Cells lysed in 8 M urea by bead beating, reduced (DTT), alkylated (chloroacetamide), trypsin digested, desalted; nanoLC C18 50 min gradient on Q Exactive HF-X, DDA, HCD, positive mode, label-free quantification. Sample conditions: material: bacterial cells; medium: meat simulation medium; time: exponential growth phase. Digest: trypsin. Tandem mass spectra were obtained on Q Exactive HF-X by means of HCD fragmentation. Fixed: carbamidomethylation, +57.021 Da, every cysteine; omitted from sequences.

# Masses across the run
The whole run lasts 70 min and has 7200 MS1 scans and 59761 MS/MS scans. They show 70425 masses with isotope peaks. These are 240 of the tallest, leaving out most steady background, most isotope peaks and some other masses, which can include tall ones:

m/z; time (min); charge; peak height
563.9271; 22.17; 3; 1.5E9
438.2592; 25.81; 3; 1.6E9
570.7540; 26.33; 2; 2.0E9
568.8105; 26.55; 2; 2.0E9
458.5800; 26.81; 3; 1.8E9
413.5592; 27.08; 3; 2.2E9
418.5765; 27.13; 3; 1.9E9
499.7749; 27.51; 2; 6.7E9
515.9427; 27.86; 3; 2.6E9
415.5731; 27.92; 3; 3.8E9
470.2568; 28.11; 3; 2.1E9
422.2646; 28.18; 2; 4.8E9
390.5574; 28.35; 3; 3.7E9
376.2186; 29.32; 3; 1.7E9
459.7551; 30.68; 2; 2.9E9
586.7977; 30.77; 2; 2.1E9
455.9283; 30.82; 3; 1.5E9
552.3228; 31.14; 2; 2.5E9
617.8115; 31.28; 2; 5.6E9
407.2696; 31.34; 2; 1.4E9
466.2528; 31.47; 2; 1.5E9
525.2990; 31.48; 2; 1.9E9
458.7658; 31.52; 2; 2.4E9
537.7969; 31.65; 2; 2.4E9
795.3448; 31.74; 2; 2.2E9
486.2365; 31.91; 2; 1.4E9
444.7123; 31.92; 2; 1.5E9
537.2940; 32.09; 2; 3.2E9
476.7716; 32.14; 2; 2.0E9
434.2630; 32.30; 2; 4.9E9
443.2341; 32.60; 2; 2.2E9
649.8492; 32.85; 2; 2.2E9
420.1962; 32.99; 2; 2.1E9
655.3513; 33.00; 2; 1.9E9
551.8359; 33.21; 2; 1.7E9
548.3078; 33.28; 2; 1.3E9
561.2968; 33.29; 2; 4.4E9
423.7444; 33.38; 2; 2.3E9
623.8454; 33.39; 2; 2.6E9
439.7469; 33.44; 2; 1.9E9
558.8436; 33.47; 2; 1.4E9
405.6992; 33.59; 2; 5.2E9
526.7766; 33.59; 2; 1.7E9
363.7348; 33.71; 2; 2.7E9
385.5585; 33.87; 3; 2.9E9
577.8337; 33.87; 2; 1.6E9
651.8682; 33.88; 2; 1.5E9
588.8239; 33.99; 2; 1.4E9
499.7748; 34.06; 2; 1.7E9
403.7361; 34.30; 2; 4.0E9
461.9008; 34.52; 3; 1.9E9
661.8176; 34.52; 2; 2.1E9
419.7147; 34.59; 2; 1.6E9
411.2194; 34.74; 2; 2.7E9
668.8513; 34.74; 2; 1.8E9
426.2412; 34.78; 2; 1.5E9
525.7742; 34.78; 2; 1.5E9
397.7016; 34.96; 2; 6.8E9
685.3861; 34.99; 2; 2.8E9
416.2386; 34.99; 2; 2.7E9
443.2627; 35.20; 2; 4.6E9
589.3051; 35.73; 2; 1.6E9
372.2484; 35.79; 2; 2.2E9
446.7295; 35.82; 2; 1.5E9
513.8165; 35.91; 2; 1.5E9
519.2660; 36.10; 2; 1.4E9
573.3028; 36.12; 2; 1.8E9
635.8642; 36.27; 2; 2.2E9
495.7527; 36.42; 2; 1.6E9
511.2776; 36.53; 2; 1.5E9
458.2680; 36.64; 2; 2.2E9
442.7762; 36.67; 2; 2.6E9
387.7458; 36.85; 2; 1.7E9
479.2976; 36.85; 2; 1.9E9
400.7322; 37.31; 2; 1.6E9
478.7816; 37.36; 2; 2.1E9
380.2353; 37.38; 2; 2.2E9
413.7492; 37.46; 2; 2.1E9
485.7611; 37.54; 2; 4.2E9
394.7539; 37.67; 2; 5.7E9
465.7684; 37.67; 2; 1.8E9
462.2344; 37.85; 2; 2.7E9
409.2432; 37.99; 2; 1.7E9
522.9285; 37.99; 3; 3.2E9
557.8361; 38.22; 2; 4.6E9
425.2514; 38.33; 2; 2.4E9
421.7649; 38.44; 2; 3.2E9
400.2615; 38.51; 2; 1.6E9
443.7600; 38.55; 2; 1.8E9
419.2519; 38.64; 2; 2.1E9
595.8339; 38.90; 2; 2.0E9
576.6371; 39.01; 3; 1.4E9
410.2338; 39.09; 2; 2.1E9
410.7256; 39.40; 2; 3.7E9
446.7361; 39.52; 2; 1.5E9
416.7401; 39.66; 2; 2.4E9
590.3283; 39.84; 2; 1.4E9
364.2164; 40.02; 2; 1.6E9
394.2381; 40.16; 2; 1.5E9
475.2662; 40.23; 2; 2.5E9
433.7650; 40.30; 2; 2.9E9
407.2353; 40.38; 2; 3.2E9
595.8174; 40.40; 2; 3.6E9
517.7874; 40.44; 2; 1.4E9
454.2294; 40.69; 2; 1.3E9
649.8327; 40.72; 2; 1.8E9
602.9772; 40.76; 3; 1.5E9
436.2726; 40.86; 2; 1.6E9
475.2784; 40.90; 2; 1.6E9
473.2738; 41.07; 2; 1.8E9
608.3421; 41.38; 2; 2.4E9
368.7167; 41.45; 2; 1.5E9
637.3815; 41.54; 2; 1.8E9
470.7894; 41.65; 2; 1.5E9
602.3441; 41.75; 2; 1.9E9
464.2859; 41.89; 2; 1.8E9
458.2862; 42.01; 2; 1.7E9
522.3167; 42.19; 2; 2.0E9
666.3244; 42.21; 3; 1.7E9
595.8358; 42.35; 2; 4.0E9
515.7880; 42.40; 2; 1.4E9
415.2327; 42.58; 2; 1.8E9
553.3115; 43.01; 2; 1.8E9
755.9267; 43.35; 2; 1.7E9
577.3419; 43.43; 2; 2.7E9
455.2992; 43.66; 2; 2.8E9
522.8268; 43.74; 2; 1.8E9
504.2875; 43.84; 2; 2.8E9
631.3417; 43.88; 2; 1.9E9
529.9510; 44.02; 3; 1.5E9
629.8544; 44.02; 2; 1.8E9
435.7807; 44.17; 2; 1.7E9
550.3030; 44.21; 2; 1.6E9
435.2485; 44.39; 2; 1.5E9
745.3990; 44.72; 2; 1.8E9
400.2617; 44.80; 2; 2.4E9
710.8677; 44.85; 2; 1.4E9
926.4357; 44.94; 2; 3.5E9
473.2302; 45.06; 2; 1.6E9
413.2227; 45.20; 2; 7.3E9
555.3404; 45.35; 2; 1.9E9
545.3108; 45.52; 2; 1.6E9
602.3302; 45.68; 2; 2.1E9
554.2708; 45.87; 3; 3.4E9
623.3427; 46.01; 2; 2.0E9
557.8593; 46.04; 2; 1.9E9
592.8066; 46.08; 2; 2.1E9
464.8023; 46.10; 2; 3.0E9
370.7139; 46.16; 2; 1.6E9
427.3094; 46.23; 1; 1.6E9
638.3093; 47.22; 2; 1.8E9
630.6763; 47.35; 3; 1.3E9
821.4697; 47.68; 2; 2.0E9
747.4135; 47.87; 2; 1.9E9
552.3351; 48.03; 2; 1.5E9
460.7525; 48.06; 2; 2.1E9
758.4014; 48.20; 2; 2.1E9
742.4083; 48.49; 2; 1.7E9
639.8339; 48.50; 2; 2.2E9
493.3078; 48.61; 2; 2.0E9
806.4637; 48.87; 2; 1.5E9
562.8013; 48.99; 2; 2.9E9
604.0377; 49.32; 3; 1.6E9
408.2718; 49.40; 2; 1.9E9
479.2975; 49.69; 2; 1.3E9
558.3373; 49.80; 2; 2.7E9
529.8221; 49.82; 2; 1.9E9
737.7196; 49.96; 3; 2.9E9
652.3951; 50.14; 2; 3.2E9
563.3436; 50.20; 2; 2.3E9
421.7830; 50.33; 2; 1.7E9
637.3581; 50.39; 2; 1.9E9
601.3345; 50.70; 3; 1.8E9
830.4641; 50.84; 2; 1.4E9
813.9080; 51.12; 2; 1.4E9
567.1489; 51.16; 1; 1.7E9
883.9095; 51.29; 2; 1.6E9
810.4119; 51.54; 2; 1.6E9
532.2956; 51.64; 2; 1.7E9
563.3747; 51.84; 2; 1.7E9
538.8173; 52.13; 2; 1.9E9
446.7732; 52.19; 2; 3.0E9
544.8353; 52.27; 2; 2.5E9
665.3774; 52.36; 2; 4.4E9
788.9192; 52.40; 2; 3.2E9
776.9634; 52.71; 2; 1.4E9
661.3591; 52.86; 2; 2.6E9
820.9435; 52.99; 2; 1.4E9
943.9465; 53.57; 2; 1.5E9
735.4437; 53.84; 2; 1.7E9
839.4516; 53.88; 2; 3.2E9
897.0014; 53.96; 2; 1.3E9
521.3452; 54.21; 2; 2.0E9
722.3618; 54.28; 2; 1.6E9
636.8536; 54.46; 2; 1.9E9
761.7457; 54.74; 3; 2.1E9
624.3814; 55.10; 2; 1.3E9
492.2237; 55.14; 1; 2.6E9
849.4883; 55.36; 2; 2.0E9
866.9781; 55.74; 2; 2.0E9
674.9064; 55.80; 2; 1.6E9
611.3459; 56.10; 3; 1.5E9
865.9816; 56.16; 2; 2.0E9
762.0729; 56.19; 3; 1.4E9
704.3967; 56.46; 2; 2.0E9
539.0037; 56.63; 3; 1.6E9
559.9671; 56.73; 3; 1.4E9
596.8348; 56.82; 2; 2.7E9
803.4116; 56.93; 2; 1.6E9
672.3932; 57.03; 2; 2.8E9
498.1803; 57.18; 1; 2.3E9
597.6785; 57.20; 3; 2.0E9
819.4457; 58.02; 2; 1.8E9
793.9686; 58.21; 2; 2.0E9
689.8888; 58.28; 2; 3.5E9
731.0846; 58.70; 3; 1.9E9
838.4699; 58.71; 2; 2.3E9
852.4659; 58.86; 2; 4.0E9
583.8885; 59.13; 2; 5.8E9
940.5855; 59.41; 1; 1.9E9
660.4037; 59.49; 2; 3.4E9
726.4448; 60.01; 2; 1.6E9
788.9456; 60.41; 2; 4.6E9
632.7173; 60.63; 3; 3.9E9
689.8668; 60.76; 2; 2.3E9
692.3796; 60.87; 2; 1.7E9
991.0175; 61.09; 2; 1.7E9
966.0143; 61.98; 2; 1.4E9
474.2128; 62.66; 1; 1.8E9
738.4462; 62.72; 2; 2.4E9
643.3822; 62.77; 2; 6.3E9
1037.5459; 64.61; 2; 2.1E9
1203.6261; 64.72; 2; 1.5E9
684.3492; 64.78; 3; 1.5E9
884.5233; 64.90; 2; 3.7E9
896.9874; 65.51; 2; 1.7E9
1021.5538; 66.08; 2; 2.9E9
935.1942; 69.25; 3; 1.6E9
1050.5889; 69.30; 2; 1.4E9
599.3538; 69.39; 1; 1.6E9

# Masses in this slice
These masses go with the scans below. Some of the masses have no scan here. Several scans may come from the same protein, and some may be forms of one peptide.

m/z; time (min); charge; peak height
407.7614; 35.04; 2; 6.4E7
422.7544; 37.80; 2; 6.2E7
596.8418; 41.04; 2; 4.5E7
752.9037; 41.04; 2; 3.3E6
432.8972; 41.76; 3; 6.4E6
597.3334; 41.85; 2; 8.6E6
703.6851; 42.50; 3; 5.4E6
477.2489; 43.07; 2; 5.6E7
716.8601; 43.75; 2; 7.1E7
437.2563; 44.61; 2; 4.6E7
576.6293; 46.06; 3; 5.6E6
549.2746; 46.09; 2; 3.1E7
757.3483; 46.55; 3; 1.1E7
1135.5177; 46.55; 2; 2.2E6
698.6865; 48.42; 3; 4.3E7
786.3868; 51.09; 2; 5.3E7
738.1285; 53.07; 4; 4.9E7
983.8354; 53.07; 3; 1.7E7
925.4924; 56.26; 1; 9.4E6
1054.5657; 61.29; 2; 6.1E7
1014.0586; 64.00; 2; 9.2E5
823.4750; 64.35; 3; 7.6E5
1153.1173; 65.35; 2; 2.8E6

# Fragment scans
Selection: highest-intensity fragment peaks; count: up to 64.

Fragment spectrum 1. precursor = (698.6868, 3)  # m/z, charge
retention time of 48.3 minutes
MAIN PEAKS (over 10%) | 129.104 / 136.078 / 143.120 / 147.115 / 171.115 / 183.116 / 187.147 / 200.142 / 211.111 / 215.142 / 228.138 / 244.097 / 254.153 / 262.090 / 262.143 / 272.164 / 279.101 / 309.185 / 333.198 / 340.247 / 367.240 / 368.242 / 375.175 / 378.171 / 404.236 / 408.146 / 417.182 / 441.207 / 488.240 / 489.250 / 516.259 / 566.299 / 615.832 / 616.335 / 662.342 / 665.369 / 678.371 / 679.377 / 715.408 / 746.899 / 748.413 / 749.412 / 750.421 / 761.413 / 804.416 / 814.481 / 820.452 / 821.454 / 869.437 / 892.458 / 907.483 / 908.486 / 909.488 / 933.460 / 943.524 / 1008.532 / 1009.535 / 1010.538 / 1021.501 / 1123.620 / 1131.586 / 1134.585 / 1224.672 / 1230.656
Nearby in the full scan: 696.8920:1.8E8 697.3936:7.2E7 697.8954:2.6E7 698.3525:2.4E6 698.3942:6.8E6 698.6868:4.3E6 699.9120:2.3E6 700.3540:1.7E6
Peak labels: {"147.115": "y1 +K", "262.143": "y2 +D", "488.240": "y4 +PE", "616.335": "y5 +K", "715.408": "y6 +V", "814.481": "y7 +V", "943.524": "y8 +E", "1131.586": "y10 +GM", "566.299": "y10²⁺", "1230.656": "y11 +V", "615.832": "y11²⁺", "665.369": "y12²⁺ +V", "746.899": "y13²⁺ +Y", "804.416": "y14²⁺ +D", "933.460": "y16²⁺ +EE", "228.138": "b2 +LN", "129.104": "y1-H2O", "211.111": "b2-NH3", "200.142": "a2", "378.171": "int DYV", "408.146": "int EDY", "136.078": "imm. Y"}
Peptide call: LNEEDYVVGMEVVKPEDK isolated at M+1 (0.99)

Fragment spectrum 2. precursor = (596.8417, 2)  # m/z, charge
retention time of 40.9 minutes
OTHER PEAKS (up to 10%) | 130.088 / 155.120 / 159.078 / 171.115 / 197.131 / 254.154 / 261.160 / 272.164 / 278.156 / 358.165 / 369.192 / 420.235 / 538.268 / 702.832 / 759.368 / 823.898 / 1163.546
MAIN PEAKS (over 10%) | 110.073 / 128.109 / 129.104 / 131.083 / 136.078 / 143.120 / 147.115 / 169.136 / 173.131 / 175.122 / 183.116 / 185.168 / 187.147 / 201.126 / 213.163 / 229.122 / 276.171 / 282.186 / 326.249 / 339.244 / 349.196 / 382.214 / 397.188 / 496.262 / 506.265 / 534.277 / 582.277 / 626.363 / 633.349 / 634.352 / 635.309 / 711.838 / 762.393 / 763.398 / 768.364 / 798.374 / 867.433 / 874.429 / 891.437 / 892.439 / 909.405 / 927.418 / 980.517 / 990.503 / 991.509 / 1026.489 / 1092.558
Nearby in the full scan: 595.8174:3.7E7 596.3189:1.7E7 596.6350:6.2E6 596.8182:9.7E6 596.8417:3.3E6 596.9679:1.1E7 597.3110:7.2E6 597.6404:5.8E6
Peak labels: {"147.115": "y1 +K", "538.268": "y5", "768.364": "y7 +TE", "867.433": "y8 +V", "980.517": "y9 +I", "213.163": "b2 +VL", "326.249": "b3 +I", "129.104": "y1-H2O", "130.088": "y1-NH3", "185.168": "a2", "136.078": "imm. Y"}
Peptide call: VLIVTENGYGK (0.99)
Likely also present: VTVEEVNAAMK [z=2] - b2 201.126, y2 278.156, y3 349.196, y4 420.235, y5 534.277, y6 633.349, y7 762.393, y8 891.437, y9 990.503

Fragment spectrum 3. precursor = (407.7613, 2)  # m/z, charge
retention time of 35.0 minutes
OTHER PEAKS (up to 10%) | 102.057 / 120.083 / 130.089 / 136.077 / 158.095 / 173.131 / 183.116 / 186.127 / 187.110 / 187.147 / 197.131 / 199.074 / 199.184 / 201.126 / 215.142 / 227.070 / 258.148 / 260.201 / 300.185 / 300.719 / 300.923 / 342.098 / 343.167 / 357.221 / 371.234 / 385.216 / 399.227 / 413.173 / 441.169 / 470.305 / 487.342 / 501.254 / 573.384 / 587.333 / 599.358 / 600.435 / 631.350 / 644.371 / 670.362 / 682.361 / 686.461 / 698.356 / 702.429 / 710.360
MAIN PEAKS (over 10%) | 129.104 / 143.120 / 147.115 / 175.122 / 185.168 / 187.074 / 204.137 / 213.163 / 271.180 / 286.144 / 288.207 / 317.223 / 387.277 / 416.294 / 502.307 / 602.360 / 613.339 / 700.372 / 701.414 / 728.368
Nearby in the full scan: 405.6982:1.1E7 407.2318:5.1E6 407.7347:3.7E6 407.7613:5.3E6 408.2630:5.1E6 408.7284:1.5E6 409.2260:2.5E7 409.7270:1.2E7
Peak labels: {"147.115": "y1 +K", "204.137": "y2 +G", "317.223": "y3 +I", "416.294": "y4 +V", "602.360": "y6 +GE", "213.163": "b2 +IV", "399.227": "b4 +GE", "129.104": "y1-H2O", "130.089": "y1-NH3", "186.127": "y2-H2O", "187.110": "y2-NH3", "185.168": "a2", "371.234": "a4", "187.074": "int GE", "286.144": "int VGE", "385.216": "int VGEV", "102.057": "imm. E"}
Peptide call: IVGEVIGK (0.99)

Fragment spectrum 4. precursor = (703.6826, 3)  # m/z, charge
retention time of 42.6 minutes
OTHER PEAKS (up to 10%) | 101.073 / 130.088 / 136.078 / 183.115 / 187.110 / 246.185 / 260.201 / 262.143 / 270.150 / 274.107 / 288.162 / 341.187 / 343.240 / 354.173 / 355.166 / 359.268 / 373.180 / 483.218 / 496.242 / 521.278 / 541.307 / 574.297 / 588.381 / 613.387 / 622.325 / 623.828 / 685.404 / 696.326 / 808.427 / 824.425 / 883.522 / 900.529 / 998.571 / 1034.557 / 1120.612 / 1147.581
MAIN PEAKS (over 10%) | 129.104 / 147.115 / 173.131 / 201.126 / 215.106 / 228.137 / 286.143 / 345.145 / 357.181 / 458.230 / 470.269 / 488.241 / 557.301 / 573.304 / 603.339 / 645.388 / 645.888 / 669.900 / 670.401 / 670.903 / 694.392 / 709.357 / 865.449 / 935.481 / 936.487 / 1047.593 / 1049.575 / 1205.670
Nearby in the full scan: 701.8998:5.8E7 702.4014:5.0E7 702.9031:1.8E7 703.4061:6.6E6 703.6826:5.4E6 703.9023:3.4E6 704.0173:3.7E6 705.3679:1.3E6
Peak labels: {"147.115": "y1 +K", "262.143": "y2 +D", "488.241": "y4 +PE", "1147.581": "y10", "574.297": "y10²⁺", "623.828": "y11²⁺ +V", "228.137": "b2 +LN", "357.181": "b3 +E", "129.104": "y1-H2O", "130.088": "y1-NH3", "373.180": "y3-H2O", "136.078": "imm. Y"}
Peptide call: LNEEDYVVGM[+15.9949]EVVKPEDK (0.90)
Likely also present: DVAALAGVSTSTASR [z=2] - b2 215.106, b3 286.143, b5 470.269, y5 521.278, b6 541.307, y6 622.325, y7 709.357, y8 808.427, y9 865.449, y10 936.487, y11 1049.575, y12 1120.612

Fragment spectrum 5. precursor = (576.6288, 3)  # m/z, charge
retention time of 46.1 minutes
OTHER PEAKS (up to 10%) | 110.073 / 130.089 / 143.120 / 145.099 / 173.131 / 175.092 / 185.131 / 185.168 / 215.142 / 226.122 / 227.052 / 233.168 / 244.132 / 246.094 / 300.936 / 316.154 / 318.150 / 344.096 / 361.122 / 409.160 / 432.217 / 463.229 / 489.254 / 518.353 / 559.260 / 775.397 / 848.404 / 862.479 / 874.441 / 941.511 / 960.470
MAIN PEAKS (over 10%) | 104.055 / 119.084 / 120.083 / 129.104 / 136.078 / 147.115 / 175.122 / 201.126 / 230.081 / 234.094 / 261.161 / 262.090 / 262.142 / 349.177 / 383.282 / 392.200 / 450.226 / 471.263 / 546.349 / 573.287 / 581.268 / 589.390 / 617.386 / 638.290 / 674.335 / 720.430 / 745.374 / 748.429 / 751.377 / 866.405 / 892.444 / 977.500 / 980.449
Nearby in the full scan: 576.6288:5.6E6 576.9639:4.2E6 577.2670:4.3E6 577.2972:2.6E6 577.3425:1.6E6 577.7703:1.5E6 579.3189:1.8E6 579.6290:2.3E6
Peak labels: {"147.115": "y1 +K", "262.142": "y2 +D", "349.177": "y3 +S", "175.092": "y3²⁺", "450.226": "y4 +T", "581.268": "y5 +M", "638.290": "y6 +G", "751.377": "y7 +L", "866.405": "y8 +D", "980.449": "y9 +N", "383.282": "b3 +RIL", "546.349": "b4 +Y", "617.386": "b5 +A", "748.429": "b6 +M", "862.479": "b7 +N", "977.500": "b8 +D", "489.254": "b8²⁺", "129.104": "y1-H2O", "130.089": "y1-NH3", "244.132": "y2-H2O", "432.217": "y4-H2O", "960.470": "b8-NH3", "518.353": "a4", "589.390": "a5", "720.430": "a6", "230.081": "int ND", "246.094": "int MN", "361.122": "int MND", "104.055": "imm. M", "136.078": "imm. Y"}
Peptide call: RILYAMNDLGMTSDK (0.99)
Likely also present: TCFATPWDR [z=2] - y1 175.122, b2 262.090, b3 409.160, y4 573.287, y5 674.335, y6 745.374, y7 892.444

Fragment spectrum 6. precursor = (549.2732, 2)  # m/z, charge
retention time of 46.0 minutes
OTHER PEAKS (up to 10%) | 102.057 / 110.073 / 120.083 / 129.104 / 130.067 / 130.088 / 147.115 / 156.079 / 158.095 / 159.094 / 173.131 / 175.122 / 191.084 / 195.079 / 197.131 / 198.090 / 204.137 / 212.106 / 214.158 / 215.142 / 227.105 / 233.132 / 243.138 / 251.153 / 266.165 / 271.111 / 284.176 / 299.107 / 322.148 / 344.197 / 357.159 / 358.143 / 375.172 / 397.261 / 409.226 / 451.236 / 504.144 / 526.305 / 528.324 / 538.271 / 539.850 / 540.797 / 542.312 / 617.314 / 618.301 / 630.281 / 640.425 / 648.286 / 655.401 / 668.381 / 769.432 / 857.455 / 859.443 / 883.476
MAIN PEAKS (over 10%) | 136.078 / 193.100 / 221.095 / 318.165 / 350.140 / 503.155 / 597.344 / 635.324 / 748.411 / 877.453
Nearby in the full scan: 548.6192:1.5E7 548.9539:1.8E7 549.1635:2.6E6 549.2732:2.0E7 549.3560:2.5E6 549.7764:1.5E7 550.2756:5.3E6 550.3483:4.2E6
Peak labels: {"175.122": "y1 +R", "409.226": "y3 +FS", "538.271": "y4 +E", "635.324": "y5 +P", "318.165": "y5²⁺", "748.411": "y6 +I", "877.453": "y7 +E", "221.095": "b2 +GY", "350.140": "b3 +E", "158.095": "y1-NH3", "617.314": "y5-H2O", "618.301": "y5-NH3", "859.443": "y7-H2O", "193.100": "a2", "322.148": "a3", "215.142": "int EI-CO", "227.105": "int PE", "243.138": "int EI", "102.057": "imm. E", "120.083": "imm. F", "136.078": "imm. Y"}
Peptide call: GYEIPEFSR (0.99)
Likely also present: NPYWSLNTAAELHK [z=3] - y1 147.115, b2 212.106, y2 284.176, b3 375.172, y3 397.261, y4 526.305, y5 597.344, b5 648.286, y6 668.381, y7 769.432, y8 883.476

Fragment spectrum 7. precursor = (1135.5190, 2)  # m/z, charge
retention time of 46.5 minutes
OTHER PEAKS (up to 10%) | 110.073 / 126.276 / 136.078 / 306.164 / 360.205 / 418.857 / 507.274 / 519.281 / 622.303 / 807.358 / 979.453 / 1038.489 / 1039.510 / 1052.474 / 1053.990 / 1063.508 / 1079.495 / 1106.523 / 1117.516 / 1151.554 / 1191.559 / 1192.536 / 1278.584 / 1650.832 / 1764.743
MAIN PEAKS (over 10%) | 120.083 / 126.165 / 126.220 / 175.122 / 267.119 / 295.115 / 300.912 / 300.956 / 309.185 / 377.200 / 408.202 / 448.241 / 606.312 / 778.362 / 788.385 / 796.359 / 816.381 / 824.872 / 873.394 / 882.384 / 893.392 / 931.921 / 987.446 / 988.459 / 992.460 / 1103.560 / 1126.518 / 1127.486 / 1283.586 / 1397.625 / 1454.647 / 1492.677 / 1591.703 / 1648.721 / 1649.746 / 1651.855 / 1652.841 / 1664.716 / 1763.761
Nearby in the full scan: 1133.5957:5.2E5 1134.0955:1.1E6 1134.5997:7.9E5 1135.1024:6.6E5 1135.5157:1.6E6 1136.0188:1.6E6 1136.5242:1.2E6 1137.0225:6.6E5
Peak labels: {"175.122": "y1 +R", "306.164": "y2 +M", "377.200": "y3 +A", "448.241": "y4 +A", "519.281": "y5 +A", "606.312": "y6 +S", "778.362": "y8 +GD", "893.392": "y9 +D", "992.460": "y10 +V", "1079.495": "y11 +S", "1283.586": "y13 +FG", "1397.625": "y14 +N", "1454.647": "y15 +G", "1591.703": "y16 +H", "796.359": "y16²⁺", "1648.721": "y17 +G", "824.872": "y17²⁺", "1763.761": "y18 +D", "882.384": "y18²⁺", "931.921": "y19²⁺ +V", "988.459": "y20²⁺ +L", "1053.990": "y21²⁺ +M", "295.115": "b2 +YM", "408.202": "b3 +L", "507.274": "b4 +V", "622.303": "b5 +D", "816.381": "b7 +GH", "873.394": "b8 +G", "987.446": "b9 +N", "1191.559": "b11 +FG", "1278.584": "b12 +S", "1492.677": "b14 +VD", "1664.716": "b16 +GD", "979.453": "y20-H2O²⁺", "267.119": "a2", "788.385": "a7", "1126.518": "prec-H2O²⁺", "110.073": "imm. H", "120.083": "imm. F", "136.078": "imm. Y"}
Peptide call: YMLVDGHGNFGSVDGDSAAAMR (0.99)

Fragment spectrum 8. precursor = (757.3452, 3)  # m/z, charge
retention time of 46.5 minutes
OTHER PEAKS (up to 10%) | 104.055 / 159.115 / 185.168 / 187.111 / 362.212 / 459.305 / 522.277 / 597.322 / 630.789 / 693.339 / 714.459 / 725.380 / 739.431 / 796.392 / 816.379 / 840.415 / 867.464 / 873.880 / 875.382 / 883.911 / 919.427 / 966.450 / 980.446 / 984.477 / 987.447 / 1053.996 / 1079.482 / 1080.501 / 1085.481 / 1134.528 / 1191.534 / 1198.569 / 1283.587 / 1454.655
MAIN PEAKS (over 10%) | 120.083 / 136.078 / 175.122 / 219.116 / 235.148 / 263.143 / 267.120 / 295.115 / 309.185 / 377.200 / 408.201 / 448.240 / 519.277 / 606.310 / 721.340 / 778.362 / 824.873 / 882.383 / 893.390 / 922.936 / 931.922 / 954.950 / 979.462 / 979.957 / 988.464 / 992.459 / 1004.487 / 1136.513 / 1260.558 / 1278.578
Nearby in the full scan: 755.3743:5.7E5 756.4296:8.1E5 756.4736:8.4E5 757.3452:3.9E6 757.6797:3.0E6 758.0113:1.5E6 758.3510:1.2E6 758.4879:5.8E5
The same neutral mass as scan 7, in a different charge state and at about the same time. Recurring here: scan 7's y10, y11, y13, y15, y17²⁺, y18²⁺, y19²⁺ and y20²⁺.
Peak labels: {"175.122": "y1 +R", "377.200": "y3 +AM", "448.240": "y4 +A", "519.277": "y5 +A", "606.310": "y6 +S", "721.340": "y7 +D", "778.362": "y8 +G", "893.390": "y9 +D", "992.459": "y10 +V", "1079.482": "y11 +S", "1136.513": "y12 +G", "1283.587": "y13 +F", "1454.655": "y15 +GN", "824.873": "y17²⁺ +GH", "882.383": "y18²⁺ +D", "931.922": "y19²⁺ +V", "988.464": "y20²⁺ +L", "295.115": "b2 +YM", "408.201": "b3 +L", "816.379": "b7", "987.447": "b9 +GN", "1134.528": "b10 +F", "1191.534": "b11 +G", "1278.578": "b12 +S", "875.382": "y9-H2O", "873.880": "y18-NH3²⁺", "979.462": "y20-H2O²⁺", "979.957": "y20-NH3²⁺", "1260.558": "b12-H2O", "630.789": "b12-H2O²⁺", "267.120": "a2", "159.115": "int SV-CO", "187.111": "int SV", "104.055": "imm. M", "120.083": "imm. F", "136.078": "imm. Y"}
Peptide call: YMLVDGHGNFGSVDGDSAAAMR (0.99)

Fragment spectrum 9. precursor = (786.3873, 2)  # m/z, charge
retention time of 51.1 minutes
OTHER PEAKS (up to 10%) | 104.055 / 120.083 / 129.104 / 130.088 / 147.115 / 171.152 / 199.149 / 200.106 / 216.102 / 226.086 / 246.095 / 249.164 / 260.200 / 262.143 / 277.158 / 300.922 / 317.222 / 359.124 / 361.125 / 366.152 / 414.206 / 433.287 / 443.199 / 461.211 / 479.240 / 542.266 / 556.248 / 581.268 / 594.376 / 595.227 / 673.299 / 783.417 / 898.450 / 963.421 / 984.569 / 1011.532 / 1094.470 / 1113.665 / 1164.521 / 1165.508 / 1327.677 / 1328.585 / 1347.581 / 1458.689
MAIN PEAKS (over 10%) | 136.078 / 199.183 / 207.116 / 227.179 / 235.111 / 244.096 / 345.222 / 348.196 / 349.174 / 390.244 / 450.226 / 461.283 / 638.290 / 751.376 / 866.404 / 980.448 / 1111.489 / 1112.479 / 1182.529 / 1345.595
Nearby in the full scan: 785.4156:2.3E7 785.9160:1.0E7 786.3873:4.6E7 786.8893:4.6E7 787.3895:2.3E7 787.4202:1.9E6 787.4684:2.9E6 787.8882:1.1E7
Relative to scan 5, the neutral mass is about 156.10 Da lighter. The peaks in common include scan 5's y2, y3, y4, y5, y6, y7, y8 and y9. Moved by the same mass: scan 5's b3 to 227.179 (b2 here), b4 to 390.244 (b3 here), b5 to 461.283 (b4 here).
Peak labels: {"147.115": "y1 +K", "262.143": "y2 +D", "349.174": "y3 +S", "450.226": "y4 +T", "581.268": "y5 +M", "638.290": "y6 +G", "751.376": "y7 +L", "866.404": "y8 +D", "980.448": "y9 +N", "1111.489": "y10 +M", "556.248": "y10²⁺", "1182.529": "y11 +A", "1345.595": "y12 +Y", "673.299": "y12²⁺", "1458.689": "y13 +L", "227.179": "b2 +IL", "390.244": "b3 +Y", "461.283": "b4 +A", "129.104": "y1-H2O", "130.088": "y1-NH3", "963.421": "y9-NH3", "1094.470": "y10-NH3", "1164.521": "y11-H2O", "1165.508": "y11-NH3", "199.183": "a2", "433.287": "a4", "207.116": "int YA-CO", "235.111": "int YA", "246.095": "int MN", "249.164": "int LY-CO", "277.158": "int LY", "348.196": "int LYA", "361.125": "int MND", "366.152": "int YAM", "479.240": "int LYAM", "104.055": "imm. M", "136.078": "imm. Y"}
Peptide call: ILYAMNDLGMTSDK (0.99)

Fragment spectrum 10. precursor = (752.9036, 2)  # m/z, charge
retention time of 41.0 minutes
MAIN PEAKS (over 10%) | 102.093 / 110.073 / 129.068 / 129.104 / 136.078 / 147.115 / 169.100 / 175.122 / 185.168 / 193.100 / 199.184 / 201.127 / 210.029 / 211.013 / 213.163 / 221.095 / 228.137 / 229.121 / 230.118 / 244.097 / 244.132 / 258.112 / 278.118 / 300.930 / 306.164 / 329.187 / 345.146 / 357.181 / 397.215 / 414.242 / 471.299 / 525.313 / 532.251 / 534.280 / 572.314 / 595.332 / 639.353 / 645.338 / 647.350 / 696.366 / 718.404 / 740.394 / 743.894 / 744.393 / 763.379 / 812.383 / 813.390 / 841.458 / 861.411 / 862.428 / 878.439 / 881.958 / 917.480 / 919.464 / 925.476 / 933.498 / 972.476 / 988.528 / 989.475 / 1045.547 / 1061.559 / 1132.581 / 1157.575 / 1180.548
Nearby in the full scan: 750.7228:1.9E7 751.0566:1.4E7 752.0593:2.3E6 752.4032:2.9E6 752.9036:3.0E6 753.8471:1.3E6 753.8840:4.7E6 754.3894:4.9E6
Peak labels: {"175.122": "y1 +R", "306.164": "y2 +M", "534.280": "y4 +LD", "718.404": "y6 +AI", "933.498": "y8 +SQ", "1061.559": "y9 +Q", "595.332": "y10²⁺ +K", "696.366": "y12²⁺ +SD", "201.127": "b2 +LS", "572.314": "b5 +DKQ", "743.894": "prec-H2O²⁺", "744.393": "prec-NH3²⁺"}
Peptide call: LSDKQSQAILDMR (0.99)

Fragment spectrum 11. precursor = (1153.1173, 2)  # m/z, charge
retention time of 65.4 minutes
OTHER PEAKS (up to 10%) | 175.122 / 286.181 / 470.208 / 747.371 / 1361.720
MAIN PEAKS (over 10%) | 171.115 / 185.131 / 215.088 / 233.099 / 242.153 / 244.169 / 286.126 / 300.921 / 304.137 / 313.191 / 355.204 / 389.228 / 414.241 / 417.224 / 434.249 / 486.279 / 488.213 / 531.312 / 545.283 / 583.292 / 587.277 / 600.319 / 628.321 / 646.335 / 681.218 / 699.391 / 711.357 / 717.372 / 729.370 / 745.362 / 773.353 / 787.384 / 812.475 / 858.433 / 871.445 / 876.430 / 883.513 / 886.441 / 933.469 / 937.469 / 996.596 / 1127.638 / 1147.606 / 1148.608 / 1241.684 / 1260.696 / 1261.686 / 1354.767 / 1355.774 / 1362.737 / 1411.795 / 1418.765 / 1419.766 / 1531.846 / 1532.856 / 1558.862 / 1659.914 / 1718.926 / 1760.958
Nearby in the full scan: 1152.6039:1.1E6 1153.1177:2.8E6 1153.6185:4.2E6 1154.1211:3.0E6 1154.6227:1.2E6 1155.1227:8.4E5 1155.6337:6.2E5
Peak labels: {"244.169": "y2 +PK", "486.279": "y4 +NQ", "600.319": "y5 +N", "699.391": "y6 +V", "812.475": "y7 +L", "883.513": "y8 +A", "996.596": "y9 +L", "1127.638": "y10 +M", "1241.684": "y11 +N", "1354.767": "y12 +I", "1411.795": "y13 +G", "1558.862": "y14 +F", "1659.914": "y15 +T", "1760.958": "y16 +T", "233.099": "b2 +MT", "304.137": "b3 +A", "417.224": "b4 +L", "545.283": "b5 +Q", "646.335": "b6 +T", "355.204": "y3-NH3", "583.292": "y5-NH3", "215.088": "b2-H2O", "286.126": "b3-H2O", "628.321": "b6-H2O", "729.370": "b7-H2O", "933.469": "b9-H2O", "389.228": "a4", "185.131": "int AL", "242.153": "int LQ", "286.181": "int TAL", "313.191": "int ALQ", "414.241": "int TALQ", "1355.774": "y12 13C"}
Peptide call: MTALQTTFGINMLALVNNQPK (0.90)
Likely also present: VAETGEWIGTLPIGYADGWLR [z=2] - b2 171.115, y1 175.122, y4 531.312, b6 587.277, b7 773.353, b8 886.441, y8 937.469, y10 1147.606, y11 1260.696, y13 1418.765, y14 1531.846

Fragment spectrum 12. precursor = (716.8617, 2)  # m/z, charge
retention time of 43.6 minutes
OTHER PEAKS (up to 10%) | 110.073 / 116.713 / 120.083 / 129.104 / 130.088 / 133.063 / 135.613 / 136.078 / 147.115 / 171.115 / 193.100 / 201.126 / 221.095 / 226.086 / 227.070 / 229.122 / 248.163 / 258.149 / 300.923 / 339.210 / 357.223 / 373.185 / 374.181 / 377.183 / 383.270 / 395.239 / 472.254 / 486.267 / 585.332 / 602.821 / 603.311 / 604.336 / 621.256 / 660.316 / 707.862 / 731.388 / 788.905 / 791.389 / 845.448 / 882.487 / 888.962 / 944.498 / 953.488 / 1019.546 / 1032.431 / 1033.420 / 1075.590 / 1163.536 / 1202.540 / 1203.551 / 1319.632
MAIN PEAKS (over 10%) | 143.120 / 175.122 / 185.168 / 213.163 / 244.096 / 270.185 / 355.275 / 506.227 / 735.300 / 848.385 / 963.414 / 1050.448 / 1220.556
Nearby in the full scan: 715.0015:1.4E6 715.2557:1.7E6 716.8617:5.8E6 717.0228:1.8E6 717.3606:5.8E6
Peak labels: {"175.122": "y1 +R", "377.183": "y3 +SD", "506.227": "y4 +E", "621.256": "y5 +D", "735.300": "y6 +N", "848.385": "y7 +L", "963.414": "y8 +D", "1050.448": "y9 +S", "1163.536": "y10 +I", "1220.556": "y11 +G", "1319.632": "y12 +V", "660.316": "y12²⁺", "213.163": "b2 +IV", "270.185": "b3 +G", "383.270": "b4 +I", "585.332": "b6 +SD", "1032.431": "y9-H2O", "1033.420": "y9-NH3", "1202.540": "y11-H2O", "185.168": "a2", "355.275": "a4", "143.120": "int GI-CO", "171.115": "int GI", "201.126": "int IS", "229.122": "int DL", "258.149": "int GIS", "1203.551": "y11-H2O 13C"}
Peptide call: IVGISDLNDESDR (0.99)

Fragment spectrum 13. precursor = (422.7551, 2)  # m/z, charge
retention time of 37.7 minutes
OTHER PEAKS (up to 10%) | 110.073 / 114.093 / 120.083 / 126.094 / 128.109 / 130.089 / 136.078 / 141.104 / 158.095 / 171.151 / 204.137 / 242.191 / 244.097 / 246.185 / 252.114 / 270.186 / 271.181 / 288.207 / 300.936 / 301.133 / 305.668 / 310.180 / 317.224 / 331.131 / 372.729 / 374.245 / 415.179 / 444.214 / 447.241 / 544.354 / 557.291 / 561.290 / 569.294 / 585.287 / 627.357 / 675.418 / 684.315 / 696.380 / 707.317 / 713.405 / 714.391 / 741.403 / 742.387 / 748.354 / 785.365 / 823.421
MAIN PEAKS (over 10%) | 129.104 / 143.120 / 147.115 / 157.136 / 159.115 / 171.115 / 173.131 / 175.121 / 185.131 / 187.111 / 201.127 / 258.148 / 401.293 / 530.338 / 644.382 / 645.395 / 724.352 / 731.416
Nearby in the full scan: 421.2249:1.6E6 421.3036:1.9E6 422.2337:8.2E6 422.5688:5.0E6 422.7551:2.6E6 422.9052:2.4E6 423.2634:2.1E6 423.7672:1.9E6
Peak labels: {"175.121": "y1 +R", "288.207": "y2 +L", "401.293": "y3 +L", "530.338": "y4 +E", "644.382": "y5 +N", "731.416": "y6 +S", "201.127": "b2 +IS", "444.214": "b4 +NE", "158.095": "y1-NH3", "271.181": "y2-NH3", "627.357": "y5-NH3", "713.405": "y6-H2O", "714.391": "y6-NH3", "173.131": "a2", "244.097": "int NE", "331.131": "int SNE"}
Peptide call: ISNELLR (0.99)
Likely also present: ALSVAVYNHYK [z=3] - y1 147.115, b2 185.131, y2 310.180, y3 447.241, y4 561.290, y5 724.352, y6 823.421

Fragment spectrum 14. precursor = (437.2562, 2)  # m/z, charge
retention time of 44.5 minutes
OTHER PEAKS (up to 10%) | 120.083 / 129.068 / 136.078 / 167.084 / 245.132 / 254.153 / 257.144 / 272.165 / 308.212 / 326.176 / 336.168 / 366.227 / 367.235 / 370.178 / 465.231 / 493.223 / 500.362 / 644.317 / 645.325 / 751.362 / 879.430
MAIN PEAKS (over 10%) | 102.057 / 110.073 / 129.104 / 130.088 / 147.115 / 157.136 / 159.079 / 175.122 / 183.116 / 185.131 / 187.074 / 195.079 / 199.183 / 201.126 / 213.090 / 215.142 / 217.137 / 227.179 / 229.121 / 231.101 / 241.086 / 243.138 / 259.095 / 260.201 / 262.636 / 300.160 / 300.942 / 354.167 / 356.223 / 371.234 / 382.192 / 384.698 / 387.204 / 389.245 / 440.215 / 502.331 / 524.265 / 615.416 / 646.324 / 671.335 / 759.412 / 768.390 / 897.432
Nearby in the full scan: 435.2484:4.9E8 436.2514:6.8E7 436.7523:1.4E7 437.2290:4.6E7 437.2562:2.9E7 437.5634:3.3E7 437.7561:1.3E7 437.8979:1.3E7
Peak labels: {"147.115": "y1 +K", "260.201": "y2 +I", "389.245": "y3 +E", "502.331": "y4 +L", "615.416": "y5 +L", "308.212": "y5²⁺", "259.095": "b2 +EE", "129.104": "y1-H2O", "130.088": "y1-NH3", "371.234": "y3-H2O", "241.086": "b2-H2O", "354.167": "b3-H2O", "102.057": "a1", "231.101": "a2", "356.223": "int ELL"}
Peptide call: EELLEIK (0.99)

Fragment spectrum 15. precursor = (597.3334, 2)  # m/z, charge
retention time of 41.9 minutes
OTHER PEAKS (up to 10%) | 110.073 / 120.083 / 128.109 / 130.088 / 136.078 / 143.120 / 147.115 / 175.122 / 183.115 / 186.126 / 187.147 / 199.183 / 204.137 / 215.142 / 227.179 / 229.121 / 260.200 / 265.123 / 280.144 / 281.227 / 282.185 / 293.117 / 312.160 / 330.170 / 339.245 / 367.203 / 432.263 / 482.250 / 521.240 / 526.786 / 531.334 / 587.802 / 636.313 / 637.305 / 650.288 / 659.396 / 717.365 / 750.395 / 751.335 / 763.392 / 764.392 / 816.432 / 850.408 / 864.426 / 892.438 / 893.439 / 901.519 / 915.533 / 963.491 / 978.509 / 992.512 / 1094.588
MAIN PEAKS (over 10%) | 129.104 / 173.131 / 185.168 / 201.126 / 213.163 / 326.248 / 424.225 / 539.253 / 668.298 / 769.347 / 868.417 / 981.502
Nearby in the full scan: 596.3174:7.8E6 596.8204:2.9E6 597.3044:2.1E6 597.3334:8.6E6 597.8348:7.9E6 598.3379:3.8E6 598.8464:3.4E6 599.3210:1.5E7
Relative to scan 2, this peptide measures about 0.98 Da heavier. Shared peaks include that scan's b2, b3 and y1. Moved by the same mass: scan 2's y5 to 539.253, y7 to 769.347, y8 to 868.417, y9 to 981.502.
Peak labels: {"147.115": "y1 +K", "204.137": "y2 +G", "367.203": "y3 +Y", "424.225": "y4 +G", "539.253": "y5 +N[+0.9840]", "668.298": "y6 +E", "769.347": "y7 +T", "868.417": "y8 +V", "981.502": "y9 +I", "1094.588": "y10 +L", "213.163": "b2 +VL", "326.248": "b3 +I", "129.104": "y1-H2O", "130.088": "y1-NH3", "186.126": "y2-H2O", "650.288": "y6-H2O", "751.335": "y7-H2O", "850.408": "y8-H2O", "963.491": "y9-H2O", "482.250": "y9-H2O²⁺", "185.168": "a2", "173.131": "int VT-CO", "183.115": "int VT-H2O", "199.183": "int LI-CO", "201.126": "int VT", "227.179": "int LI", "312.160": "int VTE-H2O", "330.170": "int VTE", "136.078": "imm. Y"}
Peptide call: VLIVTEN[+0.9840]GYGK (0.99)

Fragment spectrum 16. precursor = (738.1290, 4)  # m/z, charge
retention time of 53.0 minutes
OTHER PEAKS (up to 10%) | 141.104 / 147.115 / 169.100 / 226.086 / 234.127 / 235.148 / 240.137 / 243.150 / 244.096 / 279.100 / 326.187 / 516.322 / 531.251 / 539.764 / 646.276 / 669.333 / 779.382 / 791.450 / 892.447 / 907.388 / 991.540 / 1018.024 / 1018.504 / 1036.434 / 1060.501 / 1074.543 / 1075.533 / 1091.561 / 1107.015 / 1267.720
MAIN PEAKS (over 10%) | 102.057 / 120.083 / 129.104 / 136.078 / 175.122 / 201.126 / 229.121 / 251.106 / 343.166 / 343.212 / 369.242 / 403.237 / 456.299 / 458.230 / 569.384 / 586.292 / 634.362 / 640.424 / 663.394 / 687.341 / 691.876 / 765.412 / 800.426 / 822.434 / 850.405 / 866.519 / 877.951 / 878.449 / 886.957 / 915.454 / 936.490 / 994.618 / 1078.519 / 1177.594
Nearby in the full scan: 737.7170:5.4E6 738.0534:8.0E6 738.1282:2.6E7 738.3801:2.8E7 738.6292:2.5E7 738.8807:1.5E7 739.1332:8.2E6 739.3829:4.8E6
Peak labels: {"175.122": "y1 +R", "343.212": "y3 +PA", "456.299": "y4 +L", "569.384": "y5 +I", "640.424": "y6 +A", "369.242": "y7²⁺ +P", "866.519": "y8 +E", "994.618": "y9 +K", "1267.720": "y12 +GSE", "634.362": "y12²⁺", "691.876": "y13²⁺ +D", "765.412": "y14²⁺ +F", "822.434": "y15²⁺ +N", "886.957": "y16²⁺ +E", "936.490": "y17²⁺ +V", "1018.024": "y18²⁺ +Y", "1075.533": "y19²⁺ +D", "229.121": "b2 +DI", "343.166": "b3 +N", "586.292": "b5 +KD", "687.341": "b6 +T", "800.426": "b7 +I", "915.454": "b8 +D", "458.230": "b8²⁺", "1078.519": "b9 +Y", "539.764": "b9²⁺", "1177.594": "b10 +V", "1107.015": "b19²⁺", "326.187": "y3-NH3", "877.951": "y16-H2O²⁺", "878.449": "y16-NH3²⁺", "669.333": "b6-H2O", "1060.501": "b9-H2O", "531.251": "b9-NH3²⁺", "201.126": "a2", "141.104": "int PA-CO", "169.100": "int PA", "226.086": "int EN-H2O", "243.150": "int NK", "244.096": "int EN", "251.106": "int DY-CO", "279.100": "int DY", "102.057": "imm. E", "120.083": "imm. F", "136.078": "imm. Y"}
Peptide call: DINKDTIDYVENFDGSEKEPAILPAR (0.99)
Likely also present: LGEHNIDVLEGNEQFINAAK [z=3] - y1 147.115, y4 403.237, y5 516.322, y6 663.394, b7 779.382, y7 791.450, b9 991.540, y10 1091.561

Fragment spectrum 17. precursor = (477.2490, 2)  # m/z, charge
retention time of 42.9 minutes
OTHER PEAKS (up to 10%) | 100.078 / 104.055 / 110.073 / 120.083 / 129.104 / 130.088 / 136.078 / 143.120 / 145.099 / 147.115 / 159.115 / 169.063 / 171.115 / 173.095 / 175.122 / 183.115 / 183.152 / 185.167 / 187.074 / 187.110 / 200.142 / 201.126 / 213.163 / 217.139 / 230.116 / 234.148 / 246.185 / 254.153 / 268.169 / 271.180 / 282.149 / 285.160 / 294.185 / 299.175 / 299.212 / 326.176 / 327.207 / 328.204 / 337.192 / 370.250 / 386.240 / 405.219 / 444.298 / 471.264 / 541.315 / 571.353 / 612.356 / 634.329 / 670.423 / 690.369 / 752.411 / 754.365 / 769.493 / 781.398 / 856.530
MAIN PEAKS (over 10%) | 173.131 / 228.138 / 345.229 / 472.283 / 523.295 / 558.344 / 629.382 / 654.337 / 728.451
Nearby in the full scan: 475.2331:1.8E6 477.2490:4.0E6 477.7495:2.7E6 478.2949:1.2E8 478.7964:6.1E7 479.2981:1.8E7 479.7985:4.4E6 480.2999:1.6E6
Peak labels: {"147.115": "y1 +K", "294.185": "y2 +F", "523.295": "y4 +TQ", "654.337": "y5 +M", "187.074": "b2 +EG", "129.104": "y1-H2O", "130.088": "y1-NH3", "405.219": "y3-NH3", "169.063": "b2-H2O", "282.149": "b3-H2O", "104.055": "imm. M", "120.083": "imm. F"}
Peptide call: EGLMTQFK (0.90)

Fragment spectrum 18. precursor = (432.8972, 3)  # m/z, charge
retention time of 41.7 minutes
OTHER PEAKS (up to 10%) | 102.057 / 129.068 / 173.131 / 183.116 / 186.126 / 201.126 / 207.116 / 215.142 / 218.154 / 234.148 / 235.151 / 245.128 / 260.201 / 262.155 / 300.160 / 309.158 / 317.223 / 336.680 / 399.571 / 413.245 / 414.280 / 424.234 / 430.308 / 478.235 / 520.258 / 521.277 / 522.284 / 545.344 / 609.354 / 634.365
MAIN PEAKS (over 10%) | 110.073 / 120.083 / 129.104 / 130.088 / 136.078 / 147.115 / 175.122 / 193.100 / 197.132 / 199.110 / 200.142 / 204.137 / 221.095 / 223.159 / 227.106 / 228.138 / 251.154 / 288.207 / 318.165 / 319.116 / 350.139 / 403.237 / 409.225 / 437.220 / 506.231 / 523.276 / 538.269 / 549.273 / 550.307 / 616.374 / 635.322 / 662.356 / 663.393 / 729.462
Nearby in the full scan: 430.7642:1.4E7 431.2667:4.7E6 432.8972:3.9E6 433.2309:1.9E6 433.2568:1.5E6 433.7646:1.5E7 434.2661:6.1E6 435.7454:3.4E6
Relative to scan 6, the neutral mass is about 199.14 Da heavier. Recurring here: scan 6's y1, y3, y4, y5 and y5²⁺. Moved by the same mass: that scan's b3 to 549.273 (b5 here).
Peak labels: {"175.122": "y1 +R", "262.155": "y2 +S", "409.225": "y3 +F", "538.269": "y4 +E", "635.322": "y5 +P", "318.165": "y5²⁺", "200.142": "b2 +AK", "549.273": "b5 +GYE", "662.356": "b6 +I", "245.128": "y2-NH3", "520.258": "y4-H2O", "309.158": "y5-H2O²⁺", "183.116": "b2-NH3", "521.277": "a5", "634.365": "a6", "350.139": "int GYE", "478.235": "int KGYE", "102.057": "imm. E", "120.083": "imm. F", "136.078": "imm. Y"}
Peptide call: AKGYEIPEFSR (0.99)
Likely also present: HLADLLGK [z=2] - y1 147.115, y2 204.137, b2 251.154, y3 317.223, y4 430.308, b4 437.220, b5 550.307, y6 616.374, b6 663.393, y7 729.462

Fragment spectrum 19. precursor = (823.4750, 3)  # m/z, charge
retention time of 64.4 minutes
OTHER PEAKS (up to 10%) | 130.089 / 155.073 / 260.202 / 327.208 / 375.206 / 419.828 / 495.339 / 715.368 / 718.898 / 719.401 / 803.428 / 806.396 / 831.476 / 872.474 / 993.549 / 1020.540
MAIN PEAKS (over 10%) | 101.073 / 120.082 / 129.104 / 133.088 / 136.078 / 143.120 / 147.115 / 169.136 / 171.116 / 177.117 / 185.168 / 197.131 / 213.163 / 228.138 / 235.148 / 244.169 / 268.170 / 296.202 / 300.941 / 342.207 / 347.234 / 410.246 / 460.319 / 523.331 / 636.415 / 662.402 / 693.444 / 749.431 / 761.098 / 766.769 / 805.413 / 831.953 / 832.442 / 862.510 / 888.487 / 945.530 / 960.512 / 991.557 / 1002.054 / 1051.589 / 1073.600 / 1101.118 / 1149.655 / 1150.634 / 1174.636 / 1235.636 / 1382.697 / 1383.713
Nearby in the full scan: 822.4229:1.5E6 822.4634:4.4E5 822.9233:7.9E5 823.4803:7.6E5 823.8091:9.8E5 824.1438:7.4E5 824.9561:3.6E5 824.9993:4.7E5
Peak labels: {"147.115": "y1 +K", "260.202": "y2 +I", "347.234": "y3 +S", "460.319": "y4 +I", "662.402": "y6 +AM", "749.431": "y7 +S", "862.510": "y8 +I", "991.557": "y9 +E", "1235.636": "y11 +DE", "803.428": "y14²⁺ +IEK", "831.953": "y15²⁺ +G", "888.487": "y16²⁺ +L", "1002.054": "y18²⁺ +NL", "1051.589": "y19²⁺ +V", "1101.118": "y20²⁺ +V", "1149.655": "y21²⁺ +P", "766.769": "y21³⁺", "171.116": "b2 +GL", "268.170": "b3 +P", "693.444": "b7", "129.104": "y1-H2O", "130.089": "y1-NH3", "993.549": "y18-NH3²⁺", "143.120": "a2", "296.202": "int PVV", "327.208": "int VNL", "410.246": "int PVVN", "523.331": "int PVVNL", "636.415": "int PVVNLL"}
Peptide call: GLPVVNLLGIEKDEEISAMISIK (0.99)

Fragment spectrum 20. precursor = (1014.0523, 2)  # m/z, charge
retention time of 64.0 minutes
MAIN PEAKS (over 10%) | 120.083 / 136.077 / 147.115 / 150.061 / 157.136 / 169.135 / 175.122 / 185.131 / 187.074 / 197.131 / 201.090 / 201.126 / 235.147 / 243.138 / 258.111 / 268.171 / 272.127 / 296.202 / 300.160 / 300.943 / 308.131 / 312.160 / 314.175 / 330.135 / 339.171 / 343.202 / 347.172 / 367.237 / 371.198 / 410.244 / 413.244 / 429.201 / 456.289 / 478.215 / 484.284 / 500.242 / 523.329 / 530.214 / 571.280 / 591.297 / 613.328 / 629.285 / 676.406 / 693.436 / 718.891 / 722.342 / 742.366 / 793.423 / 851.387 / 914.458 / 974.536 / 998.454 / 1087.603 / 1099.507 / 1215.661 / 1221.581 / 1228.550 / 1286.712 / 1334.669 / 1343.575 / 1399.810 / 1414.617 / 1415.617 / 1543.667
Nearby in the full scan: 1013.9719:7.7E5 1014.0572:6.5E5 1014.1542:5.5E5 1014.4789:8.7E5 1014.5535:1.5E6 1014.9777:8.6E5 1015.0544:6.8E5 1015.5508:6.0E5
Peak labels: {"150.061": "y1 +M", "308.131": "y3 +SA", "1221.581": "y11", "1334.669": "y12 +L", "268.171": "b3 +GLP", "367.237": "b4 +V", "693.436": "b7 +VNL", "676.406": "b7-NH3"}
Peptide call: GLPVVNLLGIEKDEEISAM (0.80)

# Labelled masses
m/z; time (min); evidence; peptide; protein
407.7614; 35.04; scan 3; IVGEVIGK; gyrA
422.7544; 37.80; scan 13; ISNELLR; gyrA
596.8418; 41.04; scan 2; VLIVTENGYGK; gyrA
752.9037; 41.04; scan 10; LSDKQSQAILDMR; gyrA
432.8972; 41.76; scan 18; AKGYEIPEFSR; gyrA
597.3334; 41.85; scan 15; VLIVTEN[+0.9840]GYGK; gyrA
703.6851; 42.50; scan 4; LNEEDYVVGM[+15.9949]EVVKPEDK; gyrA
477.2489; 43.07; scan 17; EGLMTQFK; gyrA
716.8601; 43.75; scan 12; IVGISDLNDESDR; gyrA
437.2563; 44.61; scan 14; EELLEIK; gyrA
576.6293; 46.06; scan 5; RILYAMNDLGMTSDK; gyrA
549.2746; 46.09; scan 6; GYEIPEFSR; gyrA
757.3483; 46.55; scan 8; YMLVDGHGNFGSVDGDSAAAMR; gyrA
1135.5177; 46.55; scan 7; YMLVDGHGNFGSVDGDSAAAMR; gyrA
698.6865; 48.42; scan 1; LNEEDYVVGMEVVKPEDK isolated at M+1; gyrA
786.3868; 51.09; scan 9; ILYAMNDLGMTSDK; gyrA
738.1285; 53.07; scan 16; DINKDTIDYVENFDGSEKEPAILPAR; gyrA
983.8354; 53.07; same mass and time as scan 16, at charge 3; DINKDTIDYVENFDGSEKEPAILPAR; gyrA
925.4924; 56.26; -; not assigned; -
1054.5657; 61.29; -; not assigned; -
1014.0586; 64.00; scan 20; GLPVVNLLGIEKDEEISAM (uncertain); gyrA, if the peptide is right
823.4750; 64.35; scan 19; GLPVVNLLGIEKDEEISAMISIK; gyrA
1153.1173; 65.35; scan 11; MTALQTTFGINMLALVNNQPK; gyrA

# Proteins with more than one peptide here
- Scans 1, 2, 3, 4, 5, 6, 7, 8, 9, 10, 11, 12, 13, 14, 15, 16, 17, 18 and 19: 16 peptides of DNA gyrase subunit A (gyrA, A0A2X0Q2P5). These scans cover residues 48-62, 70-77, 101-122, 131-163, 286-298, 323-343, 408-428, 470-476, 569-579, 583-605 and 693-721 of its 847 residues. Scan 20 may belong here too.